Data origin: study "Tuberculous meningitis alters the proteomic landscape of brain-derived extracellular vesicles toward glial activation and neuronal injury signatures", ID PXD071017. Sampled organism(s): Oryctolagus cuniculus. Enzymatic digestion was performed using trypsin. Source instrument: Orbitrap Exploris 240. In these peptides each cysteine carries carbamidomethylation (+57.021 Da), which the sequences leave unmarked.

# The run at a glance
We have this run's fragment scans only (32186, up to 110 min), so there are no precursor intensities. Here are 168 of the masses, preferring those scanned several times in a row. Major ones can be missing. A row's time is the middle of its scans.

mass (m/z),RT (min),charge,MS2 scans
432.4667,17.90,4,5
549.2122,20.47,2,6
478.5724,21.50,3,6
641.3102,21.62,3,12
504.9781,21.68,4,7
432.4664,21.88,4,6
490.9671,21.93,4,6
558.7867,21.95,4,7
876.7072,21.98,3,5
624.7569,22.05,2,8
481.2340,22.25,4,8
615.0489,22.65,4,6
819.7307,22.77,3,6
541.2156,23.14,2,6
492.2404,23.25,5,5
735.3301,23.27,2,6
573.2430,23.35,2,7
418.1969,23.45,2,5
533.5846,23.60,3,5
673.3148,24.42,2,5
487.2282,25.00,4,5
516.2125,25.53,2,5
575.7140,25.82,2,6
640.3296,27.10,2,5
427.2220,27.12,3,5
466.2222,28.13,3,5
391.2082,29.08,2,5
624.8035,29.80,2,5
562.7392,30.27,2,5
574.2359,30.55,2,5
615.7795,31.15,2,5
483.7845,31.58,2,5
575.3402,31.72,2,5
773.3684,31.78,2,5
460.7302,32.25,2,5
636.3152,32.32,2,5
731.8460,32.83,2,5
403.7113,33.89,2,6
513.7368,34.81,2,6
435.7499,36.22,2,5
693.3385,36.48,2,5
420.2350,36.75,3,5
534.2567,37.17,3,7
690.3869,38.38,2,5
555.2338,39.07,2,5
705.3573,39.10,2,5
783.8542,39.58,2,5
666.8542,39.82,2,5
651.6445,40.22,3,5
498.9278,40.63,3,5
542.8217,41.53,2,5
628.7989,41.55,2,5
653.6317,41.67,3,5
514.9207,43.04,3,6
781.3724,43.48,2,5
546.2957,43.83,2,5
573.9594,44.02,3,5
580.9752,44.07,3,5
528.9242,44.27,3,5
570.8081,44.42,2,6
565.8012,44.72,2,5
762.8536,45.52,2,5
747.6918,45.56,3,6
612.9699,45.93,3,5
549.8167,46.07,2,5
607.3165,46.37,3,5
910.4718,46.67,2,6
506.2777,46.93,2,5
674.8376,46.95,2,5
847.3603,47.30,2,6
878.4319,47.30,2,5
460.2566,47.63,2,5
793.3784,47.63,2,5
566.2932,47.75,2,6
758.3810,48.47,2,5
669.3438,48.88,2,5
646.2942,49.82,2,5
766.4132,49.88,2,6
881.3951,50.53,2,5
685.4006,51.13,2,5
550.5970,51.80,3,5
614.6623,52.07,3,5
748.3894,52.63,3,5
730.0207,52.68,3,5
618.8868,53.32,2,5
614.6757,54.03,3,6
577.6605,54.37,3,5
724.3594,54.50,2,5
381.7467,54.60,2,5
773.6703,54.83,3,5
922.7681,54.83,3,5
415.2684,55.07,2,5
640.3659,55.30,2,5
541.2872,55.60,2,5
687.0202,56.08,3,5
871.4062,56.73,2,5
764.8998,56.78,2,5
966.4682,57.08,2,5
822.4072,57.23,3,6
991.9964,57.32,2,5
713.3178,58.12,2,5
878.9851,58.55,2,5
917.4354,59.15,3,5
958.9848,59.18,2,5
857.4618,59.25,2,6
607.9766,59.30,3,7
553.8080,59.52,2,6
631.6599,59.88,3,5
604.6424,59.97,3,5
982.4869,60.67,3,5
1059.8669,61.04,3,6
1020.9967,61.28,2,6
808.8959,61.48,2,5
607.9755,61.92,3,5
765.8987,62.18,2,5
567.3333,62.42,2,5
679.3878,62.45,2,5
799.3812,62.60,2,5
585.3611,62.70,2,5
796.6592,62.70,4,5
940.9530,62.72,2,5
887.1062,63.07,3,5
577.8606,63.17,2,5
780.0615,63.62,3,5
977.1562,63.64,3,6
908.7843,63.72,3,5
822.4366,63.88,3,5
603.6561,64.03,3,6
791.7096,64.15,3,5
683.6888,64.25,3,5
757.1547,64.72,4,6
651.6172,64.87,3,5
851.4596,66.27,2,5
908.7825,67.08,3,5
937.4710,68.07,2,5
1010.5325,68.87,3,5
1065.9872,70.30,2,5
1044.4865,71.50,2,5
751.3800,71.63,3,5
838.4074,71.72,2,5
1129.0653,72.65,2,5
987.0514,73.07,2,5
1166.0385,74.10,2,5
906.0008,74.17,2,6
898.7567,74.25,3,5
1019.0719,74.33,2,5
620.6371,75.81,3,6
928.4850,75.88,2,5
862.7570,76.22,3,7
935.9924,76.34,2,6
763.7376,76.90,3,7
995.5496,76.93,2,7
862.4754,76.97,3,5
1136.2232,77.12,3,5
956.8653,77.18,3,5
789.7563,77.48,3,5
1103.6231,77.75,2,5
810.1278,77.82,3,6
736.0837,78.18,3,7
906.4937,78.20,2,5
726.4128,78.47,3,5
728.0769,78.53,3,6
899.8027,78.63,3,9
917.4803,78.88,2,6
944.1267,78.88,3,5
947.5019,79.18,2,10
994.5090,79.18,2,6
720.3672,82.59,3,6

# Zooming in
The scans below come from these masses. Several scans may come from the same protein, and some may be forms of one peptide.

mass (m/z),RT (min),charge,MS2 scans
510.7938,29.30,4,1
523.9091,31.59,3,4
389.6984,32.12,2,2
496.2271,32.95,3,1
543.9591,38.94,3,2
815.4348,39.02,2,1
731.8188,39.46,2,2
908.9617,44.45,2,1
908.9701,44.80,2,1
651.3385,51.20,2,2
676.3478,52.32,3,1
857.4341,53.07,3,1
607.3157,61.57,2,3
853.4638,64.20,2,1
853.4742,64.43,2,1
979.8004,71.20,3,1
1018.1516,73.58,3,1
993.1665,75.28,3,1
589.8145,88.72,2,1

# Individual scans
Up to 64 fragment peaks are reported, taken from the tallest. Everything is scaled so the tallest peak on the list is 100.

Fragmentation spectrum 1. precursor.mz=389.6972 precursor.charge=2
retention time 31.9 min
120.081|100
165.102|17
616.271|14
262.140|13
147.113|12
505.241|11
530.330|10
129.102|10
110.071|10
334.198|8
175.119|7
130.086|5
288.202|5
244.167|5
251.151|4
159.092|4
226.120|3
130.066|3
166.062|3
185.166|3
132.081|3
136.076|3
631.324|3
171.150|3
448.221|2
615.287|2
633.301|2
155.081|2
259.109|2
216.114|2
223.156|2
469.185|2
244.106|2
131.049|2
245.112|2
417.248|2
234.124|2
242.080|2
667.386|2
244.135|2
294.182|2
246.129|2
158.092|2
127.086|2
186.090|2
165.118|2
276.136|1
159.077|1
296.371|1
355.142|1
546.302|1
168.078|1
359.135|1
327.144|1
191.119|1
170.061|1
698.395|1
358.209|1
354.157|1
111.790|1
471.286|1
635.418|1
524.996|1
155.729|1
Fragment matches: no assignments
Shortlist: no peptide assigned

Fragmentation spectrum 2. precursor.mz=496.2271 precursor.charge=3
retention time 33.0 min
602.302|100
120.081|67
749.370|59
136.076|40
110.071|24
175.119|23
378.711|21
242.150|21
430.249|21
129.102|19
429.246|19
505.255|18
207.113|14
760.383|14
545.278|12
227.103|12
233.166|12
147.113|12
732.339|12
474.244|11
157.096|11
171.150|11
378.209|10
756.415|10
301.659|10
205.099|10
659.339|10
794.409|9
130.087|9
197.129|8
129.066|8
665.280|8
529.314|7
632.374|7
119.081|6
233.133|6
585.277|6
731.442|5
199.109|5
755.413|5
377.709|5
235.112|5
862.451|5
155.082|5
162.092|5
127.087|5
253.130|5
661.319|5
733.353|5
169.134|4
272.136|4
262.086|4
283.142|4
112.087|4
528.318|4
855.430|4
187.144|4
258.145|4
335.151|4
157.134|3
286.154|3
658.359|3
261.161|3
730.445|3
Fragment matches: y1 (175.119), y2 (335.151), y4 (505.255), y4++ (253.130), y5 (602.302), y5++ (301.659), y6 (659.339), b5 (665.280), y5-NH3 (585.277), b2-NH3 (227.103), immonium R-NH3 (112.087), immonium Y (136.076)
Shortlist:
* KDYEEYGPGICR (confidence 99%)
Further peaks fit a co-eluting peptide: GALFGANANR [z=2] - b2 (129.066), b3 (242.150), y4 (474.244), y5 (545.278), y7 (749.370), y8 (862.451)

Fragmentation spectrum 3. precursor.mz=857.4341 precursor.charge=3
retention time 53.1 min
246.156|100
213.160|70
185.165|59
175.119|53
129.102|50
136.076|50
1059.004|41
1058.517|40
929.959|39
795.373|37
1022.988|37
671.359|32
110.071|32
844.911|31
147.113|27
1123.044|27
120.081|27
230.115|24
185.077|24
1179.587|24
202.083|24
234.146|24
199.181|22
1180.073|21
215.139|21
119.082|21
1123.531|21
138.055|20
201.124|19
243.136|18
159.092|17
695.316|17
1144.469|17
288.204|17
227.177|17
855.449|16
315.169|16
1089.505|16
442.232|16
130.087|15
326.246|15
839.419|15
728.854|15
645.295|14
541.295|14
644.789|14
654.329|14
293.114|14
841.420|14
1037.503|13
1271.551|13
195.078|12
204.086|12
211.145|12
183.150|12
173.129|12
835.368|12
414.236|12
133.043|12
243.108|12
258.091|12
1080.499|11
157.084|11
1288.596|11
Fragment matches: y1 (175.119), y2 (246.156), y6 (671.359), y12++ (644.789), y13++ (695.316), y15++ (795.373), y16++ (844.911), y18++ (929.959), y20++ (1022.988), y21++ (1058.517), y22++ (1123.044), y23++ (1179.587), b2 (213.160), b3 (326.246), y6-NH3 (654.329), y12-NH3 (1271.551), a2 (185.165), internal-VT-CO (173.129), internal-LL-CO (199.181), internal-VT (201.124), internal-LE-CO (215.139), internal-LL (227.177), internal-LE (243.136), internal-PC (258.091), immonium C(cam) (133.043), y12++ isotope (645.295)
Shortlist:
* VLLEAGEGLVTVTPCTGSDGRPDAR (confidence 99%)

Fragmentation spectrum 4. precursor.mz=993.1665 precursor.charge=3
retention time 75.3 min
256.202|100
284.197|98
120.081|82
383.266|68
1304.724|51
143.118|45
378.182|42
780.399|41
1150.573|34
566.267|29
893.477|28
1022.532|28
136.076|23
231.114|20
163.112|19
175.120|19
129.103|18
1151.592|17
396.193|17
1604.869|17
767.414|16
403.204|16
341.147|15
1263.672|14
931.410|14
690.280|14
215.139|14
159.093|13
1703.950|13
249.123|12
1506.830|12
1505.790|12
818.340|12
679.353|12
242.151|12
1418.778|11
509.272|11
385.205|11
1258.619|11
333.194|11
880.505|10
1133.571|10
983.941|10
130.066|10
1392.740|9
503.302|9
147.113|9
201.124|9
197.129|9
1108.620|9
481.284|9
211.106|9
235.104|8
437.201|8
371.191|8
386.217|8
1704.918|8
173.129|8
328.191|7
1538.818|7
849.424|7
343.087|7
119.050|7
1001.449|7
Fragment matches: y1 (175.120), y3 (403.204), y4 (566.267), y5 (679.353), y6 (780.399), y7 (893.477), y8 (1022.532), y9 (1150.573), y10 (1263.672), y12 (1538.818), b2 (249.123), b3 (396.193), b4 (509.272), b7 (849.424), y9-NH3 (1133.571), b2-H2O (231.114), b3-H2O (378.182), a4 (481.284), internal-PDQ (341.147), internal-LQE (371.191), immonium F (120.081), immonium Y (136.076)
Shortlist:
* FTFIPDQSFDQLFQLQEITLYNNR (confidence 99%)

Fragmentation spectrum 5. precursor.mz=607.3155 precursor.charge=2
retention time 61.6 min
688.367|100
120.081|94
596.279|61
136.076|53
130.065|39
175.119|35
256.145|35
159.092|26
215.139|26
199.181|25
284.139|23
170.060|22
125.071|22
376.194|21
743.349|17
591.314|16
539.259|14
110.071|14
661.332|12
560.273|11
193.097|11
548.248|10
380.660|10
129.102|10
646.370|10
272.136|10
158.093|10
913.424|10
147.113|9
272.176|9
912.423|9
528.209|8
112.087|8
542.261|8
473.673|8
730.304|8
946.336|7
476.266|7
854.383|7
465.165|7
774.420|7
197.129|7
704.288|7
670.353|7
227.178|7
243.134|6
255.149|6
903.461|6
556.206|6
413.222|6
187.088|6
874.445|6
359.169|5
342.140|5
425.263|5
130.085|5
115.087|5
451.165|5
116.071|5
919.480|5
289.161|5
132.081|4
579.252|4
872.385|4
Fragment matches: y1 (147.113), y5 (591.314), y6 (688.367), y7 (874.445), b2 (243.134), y1-H2O (129.102), y1-NH3 (130.085), y6-H2O (670.353), a2 (215.139), internal-PPAF (413.222), internal-PPAFE (542.261), immonium F (120.081), immonium W (159.092)
Shortlist:
* ELPWPPAFEK (confidence 99%)
Further peaks fit a co-eluting peptide: RFDEILEASDGIMVAR [z=3] - y1 (175.119), y4 (476.266), b4 (548.248), y6 (646.370), b5 (661.332), b6 (774.420), b7 (903.461)

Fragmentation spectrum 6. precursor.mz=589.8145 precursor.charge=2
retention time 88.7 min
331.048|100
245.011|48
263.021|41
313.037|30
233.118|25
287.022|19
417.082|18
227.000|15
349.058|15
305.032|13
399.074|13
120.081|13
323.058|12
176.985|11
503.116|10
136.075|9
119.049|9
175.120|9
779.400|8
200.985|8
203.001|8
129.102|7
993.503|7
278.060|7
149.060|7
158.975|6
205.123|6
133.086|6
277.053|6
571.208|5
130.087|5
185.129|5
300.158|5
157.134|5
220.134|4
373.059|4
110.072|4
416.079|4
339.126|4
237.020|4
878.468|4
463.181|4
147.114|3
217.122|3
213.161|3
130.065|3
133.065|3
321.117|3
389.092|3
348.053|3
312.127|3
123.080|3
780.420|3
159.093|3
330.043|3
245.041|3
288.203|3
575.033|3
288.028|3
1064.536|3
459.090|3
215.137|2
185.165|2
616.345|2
Fragment matches: y1 (175.120), y2 (288.203), y5 (616.345), y6 (779.400), y7 (878.468), y8 (993.503), y9 (1064.536), b2 (185.129), b3 (300.158), a2 (157.134), immonium Y (136.075)
Shortlist:
* LADVYQAELR picked at isotope +1 (confidence 90%)

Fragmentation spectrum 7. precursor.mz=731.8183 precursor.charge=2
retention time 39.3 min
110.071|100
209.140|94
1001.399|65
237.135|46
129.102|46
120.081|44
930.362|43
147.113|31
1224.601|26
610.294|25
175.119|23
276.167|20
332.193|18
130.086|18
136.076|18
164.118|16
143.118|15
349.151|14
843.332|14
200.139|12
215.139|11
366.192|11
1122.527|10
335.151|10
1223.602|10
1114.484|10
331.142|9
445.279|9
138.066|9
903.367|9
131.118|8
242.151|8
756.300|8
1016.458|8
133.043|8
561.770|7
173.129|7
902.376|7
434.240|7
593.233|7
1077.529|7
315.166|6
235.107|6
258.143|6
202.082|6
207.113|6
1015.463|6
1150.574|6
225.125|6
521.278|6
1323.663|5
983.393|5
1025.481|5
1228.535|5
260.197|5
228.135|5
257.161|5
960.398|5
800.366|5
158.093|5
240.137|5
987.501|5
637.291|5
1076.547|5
Fragment matches: y1 (175.119), y2 (335.151), y4 (593.233), y5 (756.300), y6 (843.332), y7 (930.362), y8 (1001.399), y9 (1114.484), y10 (1228.535), b2 (235.107), b3 (349.151), y1-NH3 (158.093), y8-H2O (983.393), b3-H2O (331.142), a2 (207.113), internal-SNI (315.166), immonium F (120.081), immonium C(cam) (133.043), immonium Y (136.076)
Shortlist:
* FSNIASSYEECR (confidence 99%)

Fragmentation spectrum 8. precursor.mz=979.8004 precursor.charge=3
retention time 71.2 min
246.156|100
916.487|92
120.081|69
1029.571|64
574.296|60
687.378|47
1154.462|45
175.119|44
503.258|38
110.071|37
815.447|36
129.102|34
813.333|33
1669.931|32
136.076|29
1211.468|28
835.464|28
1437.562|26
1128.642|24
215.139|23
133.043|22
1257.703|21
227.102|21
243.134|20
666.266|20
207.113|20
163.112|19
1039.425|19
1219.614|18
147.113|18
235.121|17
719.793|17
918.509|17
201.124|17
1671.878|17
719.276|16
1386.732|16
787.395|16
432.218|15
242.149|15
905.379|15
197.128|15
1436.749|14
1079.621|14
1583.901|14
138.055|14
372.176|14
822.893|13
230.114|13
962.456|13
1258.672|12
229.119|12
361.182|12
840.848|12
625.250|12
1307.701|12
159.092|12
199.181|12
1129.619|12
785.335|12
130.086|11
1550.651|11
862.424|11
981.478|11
Fragment matches: y1 (175.119), y2 (246.156), y3 (361.182), y4 (432.218), y5 (503.258), y6 (574.296), y7 (687.378), y8 (815.447), y9 (916.487), y10 (1029.571), y11 (1128.642), y12 (1257.703), y13 (1386.732), b5 (666.266), b6 (813.333), b8 (1039.425), b9 (1154.462), b10 (1211.468), b12 (1437.562), b13 (1550.651), a2 (207.113), a6 (785.335), internal-LT-H2O (197.128), internal-EV-CO (201.124), internal-LT (215.139), internal-PE (227.102), internal-EV (229.119), internal-TQ (230.114), internal-QL (242.149), internal-EL (243.134), internal-ELE (372.176), internal-PEDGPE (625.250), immonium F (120.081), immonium C(cam) (133.043)
Shortlist:
* SFCDRFPEDGPELEEVLTQLAAADAR picked at isotope +1 (confidence 99%)

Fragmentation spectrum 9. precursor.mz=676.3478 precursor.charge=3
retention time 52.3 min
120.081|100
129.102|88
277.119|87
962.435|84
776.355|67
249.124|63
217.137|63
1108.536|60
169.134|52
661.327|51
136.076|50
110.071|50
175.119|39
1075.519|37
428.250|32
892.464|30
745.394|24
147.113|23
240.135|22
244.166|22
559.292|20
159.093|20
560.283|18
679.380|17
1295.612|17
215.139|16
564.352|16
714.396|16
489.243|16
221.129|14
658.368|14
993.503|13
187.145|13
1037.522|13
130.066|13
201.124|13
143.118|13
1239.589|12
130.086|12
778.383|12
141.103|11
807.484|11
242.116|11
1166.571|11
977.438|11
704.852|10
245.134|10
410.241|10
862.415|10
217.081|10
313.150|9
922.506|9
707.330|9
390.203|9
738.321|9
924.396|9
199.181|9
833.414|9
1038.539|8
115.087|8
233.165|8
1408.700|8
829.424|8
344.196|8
Fragment matches: y1 (175.119), y4 (564.352), y5 (679.380), y7 (922.506), y8 (1037.522), y9 (1166.571), y10 (1295.612), y11 (1408.700), y11++ (704.852), y12++ (778.383), b2-H2O (240.135), immonium F (120.081), immonium Y (136.076)
Shortlist:
* EKLTFLEEDDKDLYLR (confidence 99%)
Further peaks fit a co-eluting peptide: FEIWDTAGQER [z=2] - b2 (277.119), b3 (390.203), y4 (489.243), y5 (560.283), y6 (661.327), y7 (776.355), y8 (962.435), y9 (1075.519)

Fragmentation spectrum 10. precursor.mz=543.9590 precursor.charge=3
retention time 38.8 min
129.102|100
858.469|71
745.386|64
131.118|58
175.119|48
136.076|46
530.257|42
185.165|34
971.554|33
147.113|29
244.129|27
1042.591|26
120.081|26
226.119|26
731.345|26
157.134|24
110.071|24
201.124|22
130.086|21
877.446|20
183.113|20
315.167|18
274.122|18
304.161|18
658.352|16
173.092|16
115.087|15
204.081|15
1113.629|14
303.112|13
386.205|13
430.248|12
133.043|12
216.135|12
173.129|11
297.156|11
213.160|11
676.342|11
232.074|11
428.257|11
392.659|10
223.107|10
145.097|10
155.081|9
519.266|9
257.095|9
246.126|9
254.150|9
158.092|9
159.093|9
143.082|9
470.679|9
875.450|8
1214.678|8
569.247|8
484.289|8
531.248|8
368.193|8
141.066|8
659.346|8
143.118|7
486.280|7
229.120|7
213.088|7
Fragment matches: y1 (175.119), y2 (304.161), y4 (530.257), y5 (658.352), y6 (745.386), y7 (858.469), y8 (971.554), y8++ (486.280), y9 (1042.591), y10 (1113.629), y11 (1214.678), b2 (274.122), y1-NH3 (158.092), a2 (246.126), internal-AAT-H2O (226.119), internal-AAT (244.129), internal-CAA (303.112), internal-AATA (315.167), immonium C(cam) (133.043)
Shortlist:
* LCAATAAILSKPEER (confidence 99%)

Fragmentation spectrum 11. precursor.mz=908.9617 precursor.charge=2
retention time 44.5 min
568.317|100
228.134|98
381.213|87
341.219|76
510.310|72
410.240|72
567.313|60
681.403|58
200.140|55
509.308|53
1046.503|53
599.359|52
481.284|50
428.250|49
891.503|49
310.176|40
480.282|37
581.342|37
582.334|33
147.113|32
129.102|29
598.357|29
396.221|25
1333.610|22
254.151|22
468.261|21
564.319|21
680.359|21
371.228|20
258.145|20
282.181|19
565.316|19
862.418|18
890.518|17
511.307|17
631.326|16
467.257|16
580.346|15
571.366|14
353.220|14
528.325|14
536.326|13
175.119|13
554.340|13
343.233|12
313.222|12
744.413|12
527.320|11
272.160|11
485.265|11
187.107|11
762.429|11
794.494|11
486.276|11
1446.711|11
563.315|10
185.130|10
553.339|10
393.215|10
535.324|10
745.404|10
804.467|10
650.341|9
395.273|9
Fragment matches: y1 (147.113), y5 (563.315), y6 (650.341), y8 (862.418), y10 (1046.503), y13 (1333.610), y14 (1446.711), b2 (185.130), b3 (272.160), b4 (371.228), y1-H2O (129.102), b3-H2O (254.151), b4-H2O (353.220), a4 (343.233)
Shortlist:
* LASVLGTEPSPDSEVTSK (confidence 90%)

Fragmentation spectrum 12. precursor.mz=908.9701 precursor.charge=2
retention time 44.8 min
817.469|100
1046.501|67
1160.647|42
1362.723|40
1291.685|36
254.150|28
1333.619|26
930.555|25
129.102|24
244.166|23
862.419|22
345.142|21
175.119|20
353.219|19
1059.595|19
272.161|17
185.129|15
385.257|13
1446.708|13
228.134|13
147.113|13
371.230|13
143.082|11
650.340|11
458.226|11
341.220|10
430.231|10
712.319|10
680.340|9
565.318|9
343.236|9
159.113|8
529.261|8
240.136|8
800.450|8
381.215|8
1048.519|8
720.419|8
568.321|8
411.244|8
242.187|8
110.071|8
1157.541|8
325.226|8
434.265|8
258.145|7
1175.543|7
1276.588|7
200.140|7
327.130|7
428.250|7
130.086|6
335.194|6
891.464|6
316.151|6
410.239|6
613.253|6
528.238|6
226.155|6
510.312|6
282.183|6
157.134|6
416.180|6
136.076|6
The same precursor as scan 11 and at about the same time. The peaks in common include that scan's b3, b4, y1, y6, y8, y10, y13 and y14.
Fragment matches: y1 (147.113), y3 (335.194), y4 (434.265), y6 (650.340), y8 (862.419), y10 (1046.501), y11 (1175.543), y12 (1276.588), y13 (1333.619), y14 (1446.708), b2 (185.129), b3 (272.161), b4 (371.230), y1-H2O (129.102), y1-NH3 (130.086), y11-H2O (1157.541), b3-H2O (254.150), b4-H2O (353.219), a2 (157.134), a3 (244.166), a4 (343.236), internal-ASV-H2O (240.136), internal-ASV (258.145), internal-SEV (316.151)
Shortlist:
* LASVLGTEPSPDSEVTSK (confidence 90%)

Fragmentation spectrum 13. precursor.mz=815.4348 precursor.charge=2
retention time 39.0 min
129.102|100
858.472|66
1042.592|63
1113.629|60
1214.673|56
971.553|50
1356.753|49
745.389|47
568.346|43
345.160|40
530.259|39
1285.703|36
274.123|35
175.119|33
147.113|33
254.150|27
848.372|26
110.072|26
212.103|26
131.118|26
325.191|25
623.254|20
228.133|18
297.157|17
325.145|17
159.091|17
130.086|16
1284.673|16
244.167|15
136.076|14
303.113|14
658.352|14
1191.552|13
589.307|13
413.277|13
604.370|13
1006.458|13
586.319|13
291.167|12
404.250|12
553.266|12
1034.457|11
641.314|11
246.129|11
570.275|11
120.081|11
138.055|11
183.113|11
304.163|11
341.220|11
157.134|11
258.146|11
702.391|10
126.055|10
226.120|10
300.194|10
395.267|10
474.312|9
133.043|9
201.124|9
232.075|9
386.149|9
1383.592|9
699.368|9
Same neutral mass as scan 10, at another charge and at about the same time. The peaks in common include scan 10's y4, y5, y6, y7, y8, y9, y10 and y11.
Fragment matches: y1 (175.119), y2 (304.163), y4 (530.259), y5 (658.352), y6 (745.389), y7 (858.472), y8 (971.553), y9 (1042.592), y10 (1113.629), y11 (1214.673), y12 (1285.703), y13 (1356.753), b2 (274.123), b3 (345.160), b6-H2O (570.275), b7-H2O (641.314), a2 (246.129), internal-LS-H2O (183.113), internal-LS (201.124), internal-CA (232.075), internal-CAA (303.113), immonium C(cam) (133.043)
Shortlist:
* LCAATAAILSKPEER (confidence 99%)

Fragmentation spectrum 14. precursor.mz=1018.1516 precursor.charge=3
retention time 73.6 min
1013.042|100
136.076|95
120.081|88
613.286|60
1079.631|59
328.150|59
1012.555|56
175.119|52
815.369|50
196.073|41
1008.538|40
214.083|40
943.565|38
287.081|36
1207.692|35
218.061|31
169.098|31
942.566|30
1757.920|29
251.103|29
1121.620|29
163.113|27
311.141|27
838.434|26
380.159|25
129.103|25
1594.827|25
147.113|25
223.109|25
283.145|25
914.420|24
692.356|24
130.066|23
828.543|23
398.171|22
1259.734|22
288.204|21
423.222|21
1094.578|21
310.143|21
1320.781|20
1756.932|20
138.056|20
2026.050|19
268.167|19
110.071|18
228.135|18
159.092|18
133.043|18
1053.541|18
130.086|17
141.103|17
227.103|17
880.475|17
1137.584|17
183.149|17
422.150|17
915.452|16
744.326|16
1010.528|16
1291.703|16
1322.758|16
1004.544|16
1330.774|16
Fragment matches: y1 (175.119), y2 (288.204), y7 (828.543), y8 (942.566), y9 (1079.631), y10 (1207.692), y11 (1320.781), y14 (1756.932), y17++ (1012.555), y19++ (1137.584), b2 (218.061), b3-H2O (287.081), internal-PAV (268.167), internal-SYF-H2O (380.159), internal-SYF (398.171), immonium H (110.071), immonium F (120.081), immonium C(cam) (133.043), immonium Y (136.076), y8 isotope (943.565)
Shortlist:
* GCSYFYSYPAVCEFLQHNNLLSILR picked at isotope +1 (confidence 85%)

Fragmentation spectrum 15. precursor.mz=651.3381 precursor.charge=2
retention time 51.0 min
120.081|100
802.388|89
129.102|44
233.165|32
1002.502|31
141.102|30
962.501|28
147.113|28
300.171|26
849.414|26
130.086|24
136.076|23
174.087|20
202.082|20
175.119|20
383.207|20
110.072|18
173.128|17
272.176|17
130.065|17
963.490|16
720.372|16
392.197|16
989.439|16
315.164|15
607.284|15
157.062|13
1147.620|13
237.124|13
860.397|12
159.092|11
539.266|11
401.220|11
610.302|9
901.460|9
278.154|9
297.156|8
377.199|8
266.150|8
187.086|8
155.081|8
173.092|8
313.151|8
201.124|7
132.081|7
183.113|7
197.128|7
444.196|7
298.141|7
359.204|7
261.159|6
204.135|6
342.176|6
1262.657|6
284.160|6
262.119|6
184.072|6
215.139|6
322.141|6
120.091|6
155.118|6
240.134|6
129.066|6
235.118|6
Fragment matches: y1 (175.119), y3 (359.204), y7 (802.388), y8 (901.460), y9 (1002.502), b2 (300.171), b3 (401.220), y3-NH3 (342.176), b3-H2O (383.207), a2 (272.176), internal-PTN (313.151), immonium W (159.092)
Shortlist:
* LWTVPTNMPSR (confidence 99%)
Further peaks fit a co-eluting peptide: NSLESYAFNMK [z=2] - y1 (147.113), b2 (202.082), y2 (278.154), b3 (315.164), y3 (392.197), y4 (539.266), y5 (610.302), y7 (860.397), y8 (989.439)

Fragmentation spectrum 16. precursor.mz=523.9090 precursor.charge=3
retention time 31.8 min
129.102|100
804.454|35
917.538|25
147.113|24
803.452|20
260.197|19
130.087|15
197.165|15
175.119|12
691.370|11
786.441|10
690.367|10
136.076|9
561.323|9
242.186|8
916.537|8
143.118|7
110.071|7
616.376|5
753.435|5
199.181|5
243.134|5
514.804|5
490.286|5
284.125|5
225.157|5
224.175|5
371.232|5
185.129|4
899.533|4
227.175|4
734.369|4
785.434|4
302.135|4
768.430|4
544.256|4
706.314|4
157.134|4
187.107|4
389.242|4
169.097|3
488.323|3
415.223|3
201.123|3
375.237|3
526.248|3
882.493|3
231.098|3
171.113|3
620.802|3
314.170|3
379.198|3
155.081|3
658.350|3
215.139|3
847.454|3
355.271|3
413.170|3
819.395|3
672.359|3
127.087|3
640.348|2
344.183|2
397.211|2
Fragment matches: no assignments
Shortlist: no confident match
Part of the spectrum fits: KLLEATELK [z=2] - y1 (147.113), b2 (242.186), y2 (260.197), b3 (355.271), y3 (389.242), y4 (490.286), y5 (561.323), y6 (690.367), y7 (803.452), y8 (916.537)

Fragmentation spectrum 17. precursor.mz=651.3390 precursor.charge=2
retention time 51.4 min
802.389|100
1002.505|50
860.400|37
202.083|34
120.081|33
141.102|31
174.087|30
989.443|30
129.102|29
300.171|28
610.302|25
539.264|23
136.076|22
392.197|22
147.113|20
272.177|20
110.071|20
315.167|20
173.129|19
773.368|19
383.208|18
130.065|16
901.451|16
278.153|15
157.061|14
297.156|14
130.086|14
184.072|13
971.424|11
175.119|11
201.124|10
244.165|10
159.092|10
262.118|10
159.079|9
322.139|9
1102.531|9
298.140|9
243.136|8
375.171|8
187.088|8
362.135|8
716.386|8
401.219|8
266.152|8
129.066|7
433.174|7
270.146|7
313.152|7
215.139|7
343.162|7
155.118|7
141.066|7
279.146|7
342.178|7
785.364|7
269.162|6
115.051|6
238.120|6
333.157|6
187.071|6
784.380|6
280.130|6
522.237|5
Same precursor as scan 15 and at about the same time. Shared peaks include that scan's b2, b3, y1, y7, y8 and y9.
Fragment matches: y1 (175.119), y7 (802.389), y8 (901.451), y9 (1002.505), b2 (300.171), b3 (401.219), y3-NH3 (342.178), y7-H2O (784.380), y7-NH3 (785.364), b3-H2O (383.208), a2 (272.177), internal-PTN (313.152), immonium W (159.092)
Shortlist:
* LWTVPTNMPSR (confidence 90%)
Further peaks fit a co-eluting peptide: NSLESYAFNMK [z=2] - y1 (147.113), b2 (202.083), y2 (278.153), b3 (315.167), y3 (392.197), y4 (539.264), y5 (610.302), y6 (773.368), y7 (860.400), y8 (989.443), y9 (1102.531)

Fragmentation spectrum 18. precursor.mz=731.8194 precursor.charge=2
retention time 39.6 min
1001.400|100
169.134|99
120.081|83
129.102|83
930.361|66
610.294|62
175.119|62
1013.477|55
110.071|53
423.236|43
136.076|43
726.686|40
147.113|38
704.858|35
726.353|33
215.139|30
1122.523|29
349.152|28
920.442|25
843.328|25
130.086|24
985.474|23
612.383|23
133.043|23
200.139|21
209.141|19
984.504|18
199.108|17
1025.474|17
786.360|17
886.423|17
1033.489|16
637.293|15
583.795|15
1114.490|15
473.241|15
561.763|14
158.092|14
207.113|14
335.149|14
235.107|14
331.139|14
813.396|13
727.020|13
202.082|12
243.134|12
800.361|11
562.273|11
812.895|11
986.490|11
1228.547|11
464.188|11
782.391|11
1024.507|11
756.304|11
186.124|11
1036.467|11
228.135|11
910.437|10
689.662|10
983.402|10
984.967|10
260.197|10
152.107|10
Same precursor as scan 7 and at about the same time. Shared peaks include scan 7's y1, y2, y5, y6, y7, y8, y9 and y10.
Fragment matches: y1 (175.119), y2 (335.149), y3 (464.188), y5 (756.304), y6 (843.328), y7 (930.361), y8 (1001.400), y9 (1114.490), y10 (1228.547), b2 (235.107), b3 (349.152), y1-NH3 (158.092), y8-H2O (983.402), b3-H2O (331.139), a2 (207.113), immonium F (120.081), immonium C(cam) (133.043), immonium Y (136.076)
Shortlist:
* FSNIASSYEECR (confidence 99%)

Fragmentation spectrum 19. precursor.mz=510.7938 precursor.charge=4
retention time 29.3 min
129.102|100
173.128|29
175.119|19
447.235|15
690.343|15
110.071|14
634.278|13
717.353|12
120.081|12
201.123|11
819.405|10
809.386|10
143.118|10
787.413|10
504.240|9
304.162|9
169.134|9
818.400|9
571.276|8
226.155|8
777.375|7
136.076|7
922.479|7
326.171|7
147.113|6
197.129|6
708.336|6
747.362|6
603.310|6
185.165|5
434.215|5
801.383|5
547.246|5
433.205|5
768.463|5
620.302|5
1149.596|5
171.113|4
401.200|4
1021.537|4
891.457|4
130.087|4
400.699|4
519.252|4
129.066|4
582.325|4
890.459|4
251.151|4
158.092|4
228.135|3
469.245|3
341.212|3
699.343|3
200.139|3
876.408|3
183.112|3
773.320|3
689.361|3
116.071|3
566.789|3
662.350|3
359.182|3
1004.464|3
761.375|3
Fragment matches: y1 (175.119), y3 (434.215), y4 (571.276), y5 (708.336), y6 (809.386), y7 (922.479), y8 (1021.537), y9 (1149.596), y11++ (689.361), y13++ (787.413), y1-NH3 (158.092), y9-NH3++ (566.789), immonium H (110.071)
Shortlist:
* IKPKPVEVQVITHHMQR (confidence 70%)
* LKPKPIDVQVITHHMQR (confidence 25%)
Further peaks fit a co-eluting peptide: SLQSVAEER [z=2] - b2 (201.123), y2 (304.162), y3 (433.205), y4 (504.240), y5 (603.310), y6 (690.343), y7 (818.400)

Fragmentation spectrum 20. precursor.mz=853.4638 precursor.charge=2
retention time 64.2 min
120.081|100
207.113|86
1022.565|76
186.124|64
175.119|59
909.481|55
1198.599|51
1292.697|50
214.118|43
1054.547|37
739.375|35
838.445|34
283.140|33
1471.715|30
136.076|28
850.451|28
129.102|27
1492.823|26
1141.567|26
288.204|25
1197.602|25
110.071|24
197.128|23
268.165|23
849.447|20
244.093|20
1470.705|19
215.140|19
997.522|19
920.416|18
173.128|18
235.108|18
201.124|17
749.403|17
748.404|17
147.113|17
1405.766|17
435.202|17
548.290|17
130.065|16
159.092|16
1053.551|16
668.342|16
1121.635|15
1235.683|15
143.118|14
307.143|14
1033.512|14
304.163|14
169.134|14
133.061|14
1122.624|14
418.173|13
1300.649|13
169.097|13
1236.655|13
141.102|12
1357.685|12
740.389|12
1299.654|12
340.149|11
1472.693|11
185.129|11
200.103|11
Fragment matches: y1 (175.119), y5 (668.342), y6 (739.375), y7 (838.445), y8 (909.481), y9 (1022.565), y10 (1121.635), y11 (1235.683), y12 (1292.697), y13 (1405.766), y14 (1492.823), b2 (214.118), b3-H2O (283.140), a2 (186.124), immonium Y (136.076)
Shortlist:
* NVSLGNVLAVAYTTQR (confidence 99%)

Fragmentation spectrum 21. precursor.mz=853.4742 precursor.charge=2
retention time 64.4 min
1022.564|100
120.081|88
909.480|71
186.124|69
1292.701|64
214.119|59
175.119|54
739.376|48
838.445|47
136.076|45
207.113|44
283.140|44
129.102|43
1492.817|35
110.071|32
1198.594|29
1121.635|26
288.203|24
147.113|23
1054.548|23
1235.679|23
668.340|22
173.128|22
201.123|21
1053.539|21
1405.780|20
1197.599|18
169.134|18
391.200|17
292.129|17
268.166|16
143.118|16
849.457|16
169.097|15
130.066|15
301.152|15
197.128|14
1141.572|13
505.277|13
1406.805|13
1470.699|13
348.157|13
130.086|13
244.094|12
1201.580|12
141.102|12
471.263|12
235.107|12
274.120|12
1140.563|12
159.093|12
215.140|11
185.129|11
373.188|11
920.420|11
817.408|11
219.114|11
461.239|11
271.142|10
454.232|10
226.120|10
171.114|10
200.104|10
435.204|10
The same precursor as scan 20 and at about the same time. Shared peaks include that scan's y7, y8, y9, y10, y11, y12, y13 and y14.
Fragment matches: y1 (175.119), y4 (505.277), y5 (668.340), y6 (739.376), y7 (838.445), y8 (909.480), y9 (1022.564), y10 (1121.635), y11 (1235.679), y12 (1292.701), y13 (1405.780), y14 (1492.817), b2 (214.119), b3 (301.152), b3-H2O (283.140), b5-NH3 (454.232), a2 (186.124), internal-LG-CO (143.118), internal-LG (171.114), internal-SL-CO (173.128), internal-LA (185.129), internal-SL (201.123), internal-AY-CO (207.113), internal-AY (235.107), internal-GNV (271.142), immonium Y (136.076)
Shortlist:
* NVSLGNVLAVAYTTQR (confidence 90%)

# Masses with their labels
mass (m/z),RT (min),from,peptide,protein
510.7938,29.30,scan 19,IKPKPVEVQVITHHMQR (uncertain),"ACTR3B, if the peptide is right"
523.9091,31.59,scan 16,unassigned,-
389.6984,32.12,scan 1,unassigned,-
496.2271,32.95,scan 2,KDYEEYGPGICR,ACTR3B
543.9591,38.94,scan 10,LCAATAAILSKPEER,D-dopachrome decarboxylase (G1U2E9)
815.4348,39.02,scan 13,LCAATAAILSKPEER,D-dopachrome decarboxylase (G1U2E9)
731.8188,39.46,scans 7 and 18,FSNIASSYEECR,DPP3
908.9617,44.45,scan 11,LASVLGTEPSPDSEVTSK,DPP3
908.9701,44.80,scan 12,LASVLGTEPSPDSEVTSK,DPP3
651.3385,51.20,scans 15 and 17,LWTVPTNMPSR,OMG
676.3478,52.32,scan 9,EKLTFLEEDDKDLYLR,DPP3
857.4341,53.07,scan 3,VLLEAGEGLVTVTPCTGSDGRPDAR,DPP3
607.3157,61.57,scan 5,ELPWPPAFEK,DPP3
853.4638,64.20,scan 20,NVSLGNVLAVAYTTQR,DPP3
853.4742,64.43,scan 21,NVSLGNVLAVAYTTQR,DPP3
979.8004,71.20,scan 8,SFCDRFPEDGPELEEVLTQLAAADAR picked at isotope +1,DPP3
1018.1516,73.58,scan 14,GCSYFYSYPAVCEFLQHNNLLSILR picked at isotope +1,PPP3CA
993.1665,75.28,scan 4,FTFIPDQSFDQLFQLQEITLYNNR,OMG
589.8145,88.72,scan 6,LADVYQAELR picked at isotope +1,GFAP

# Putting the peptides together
- Scans 3, 5, 7, 8, 9, 11, 12, 18, 20 and 21: 7 peptides of Dipeptidyl peptidase 3 (DPP3, G1T090). These scans cover residues 216-233, 356-365, 406-437, 499-510, 578-602 and 699-724 of its 737 residues.
- Scans 4, 15 and 17: 2 peptides of Oligodendrocyte-myelin glycoprotein (OMG, G1SVG8). These scans cover residues 161-171 and 206-229 of its 443 residues.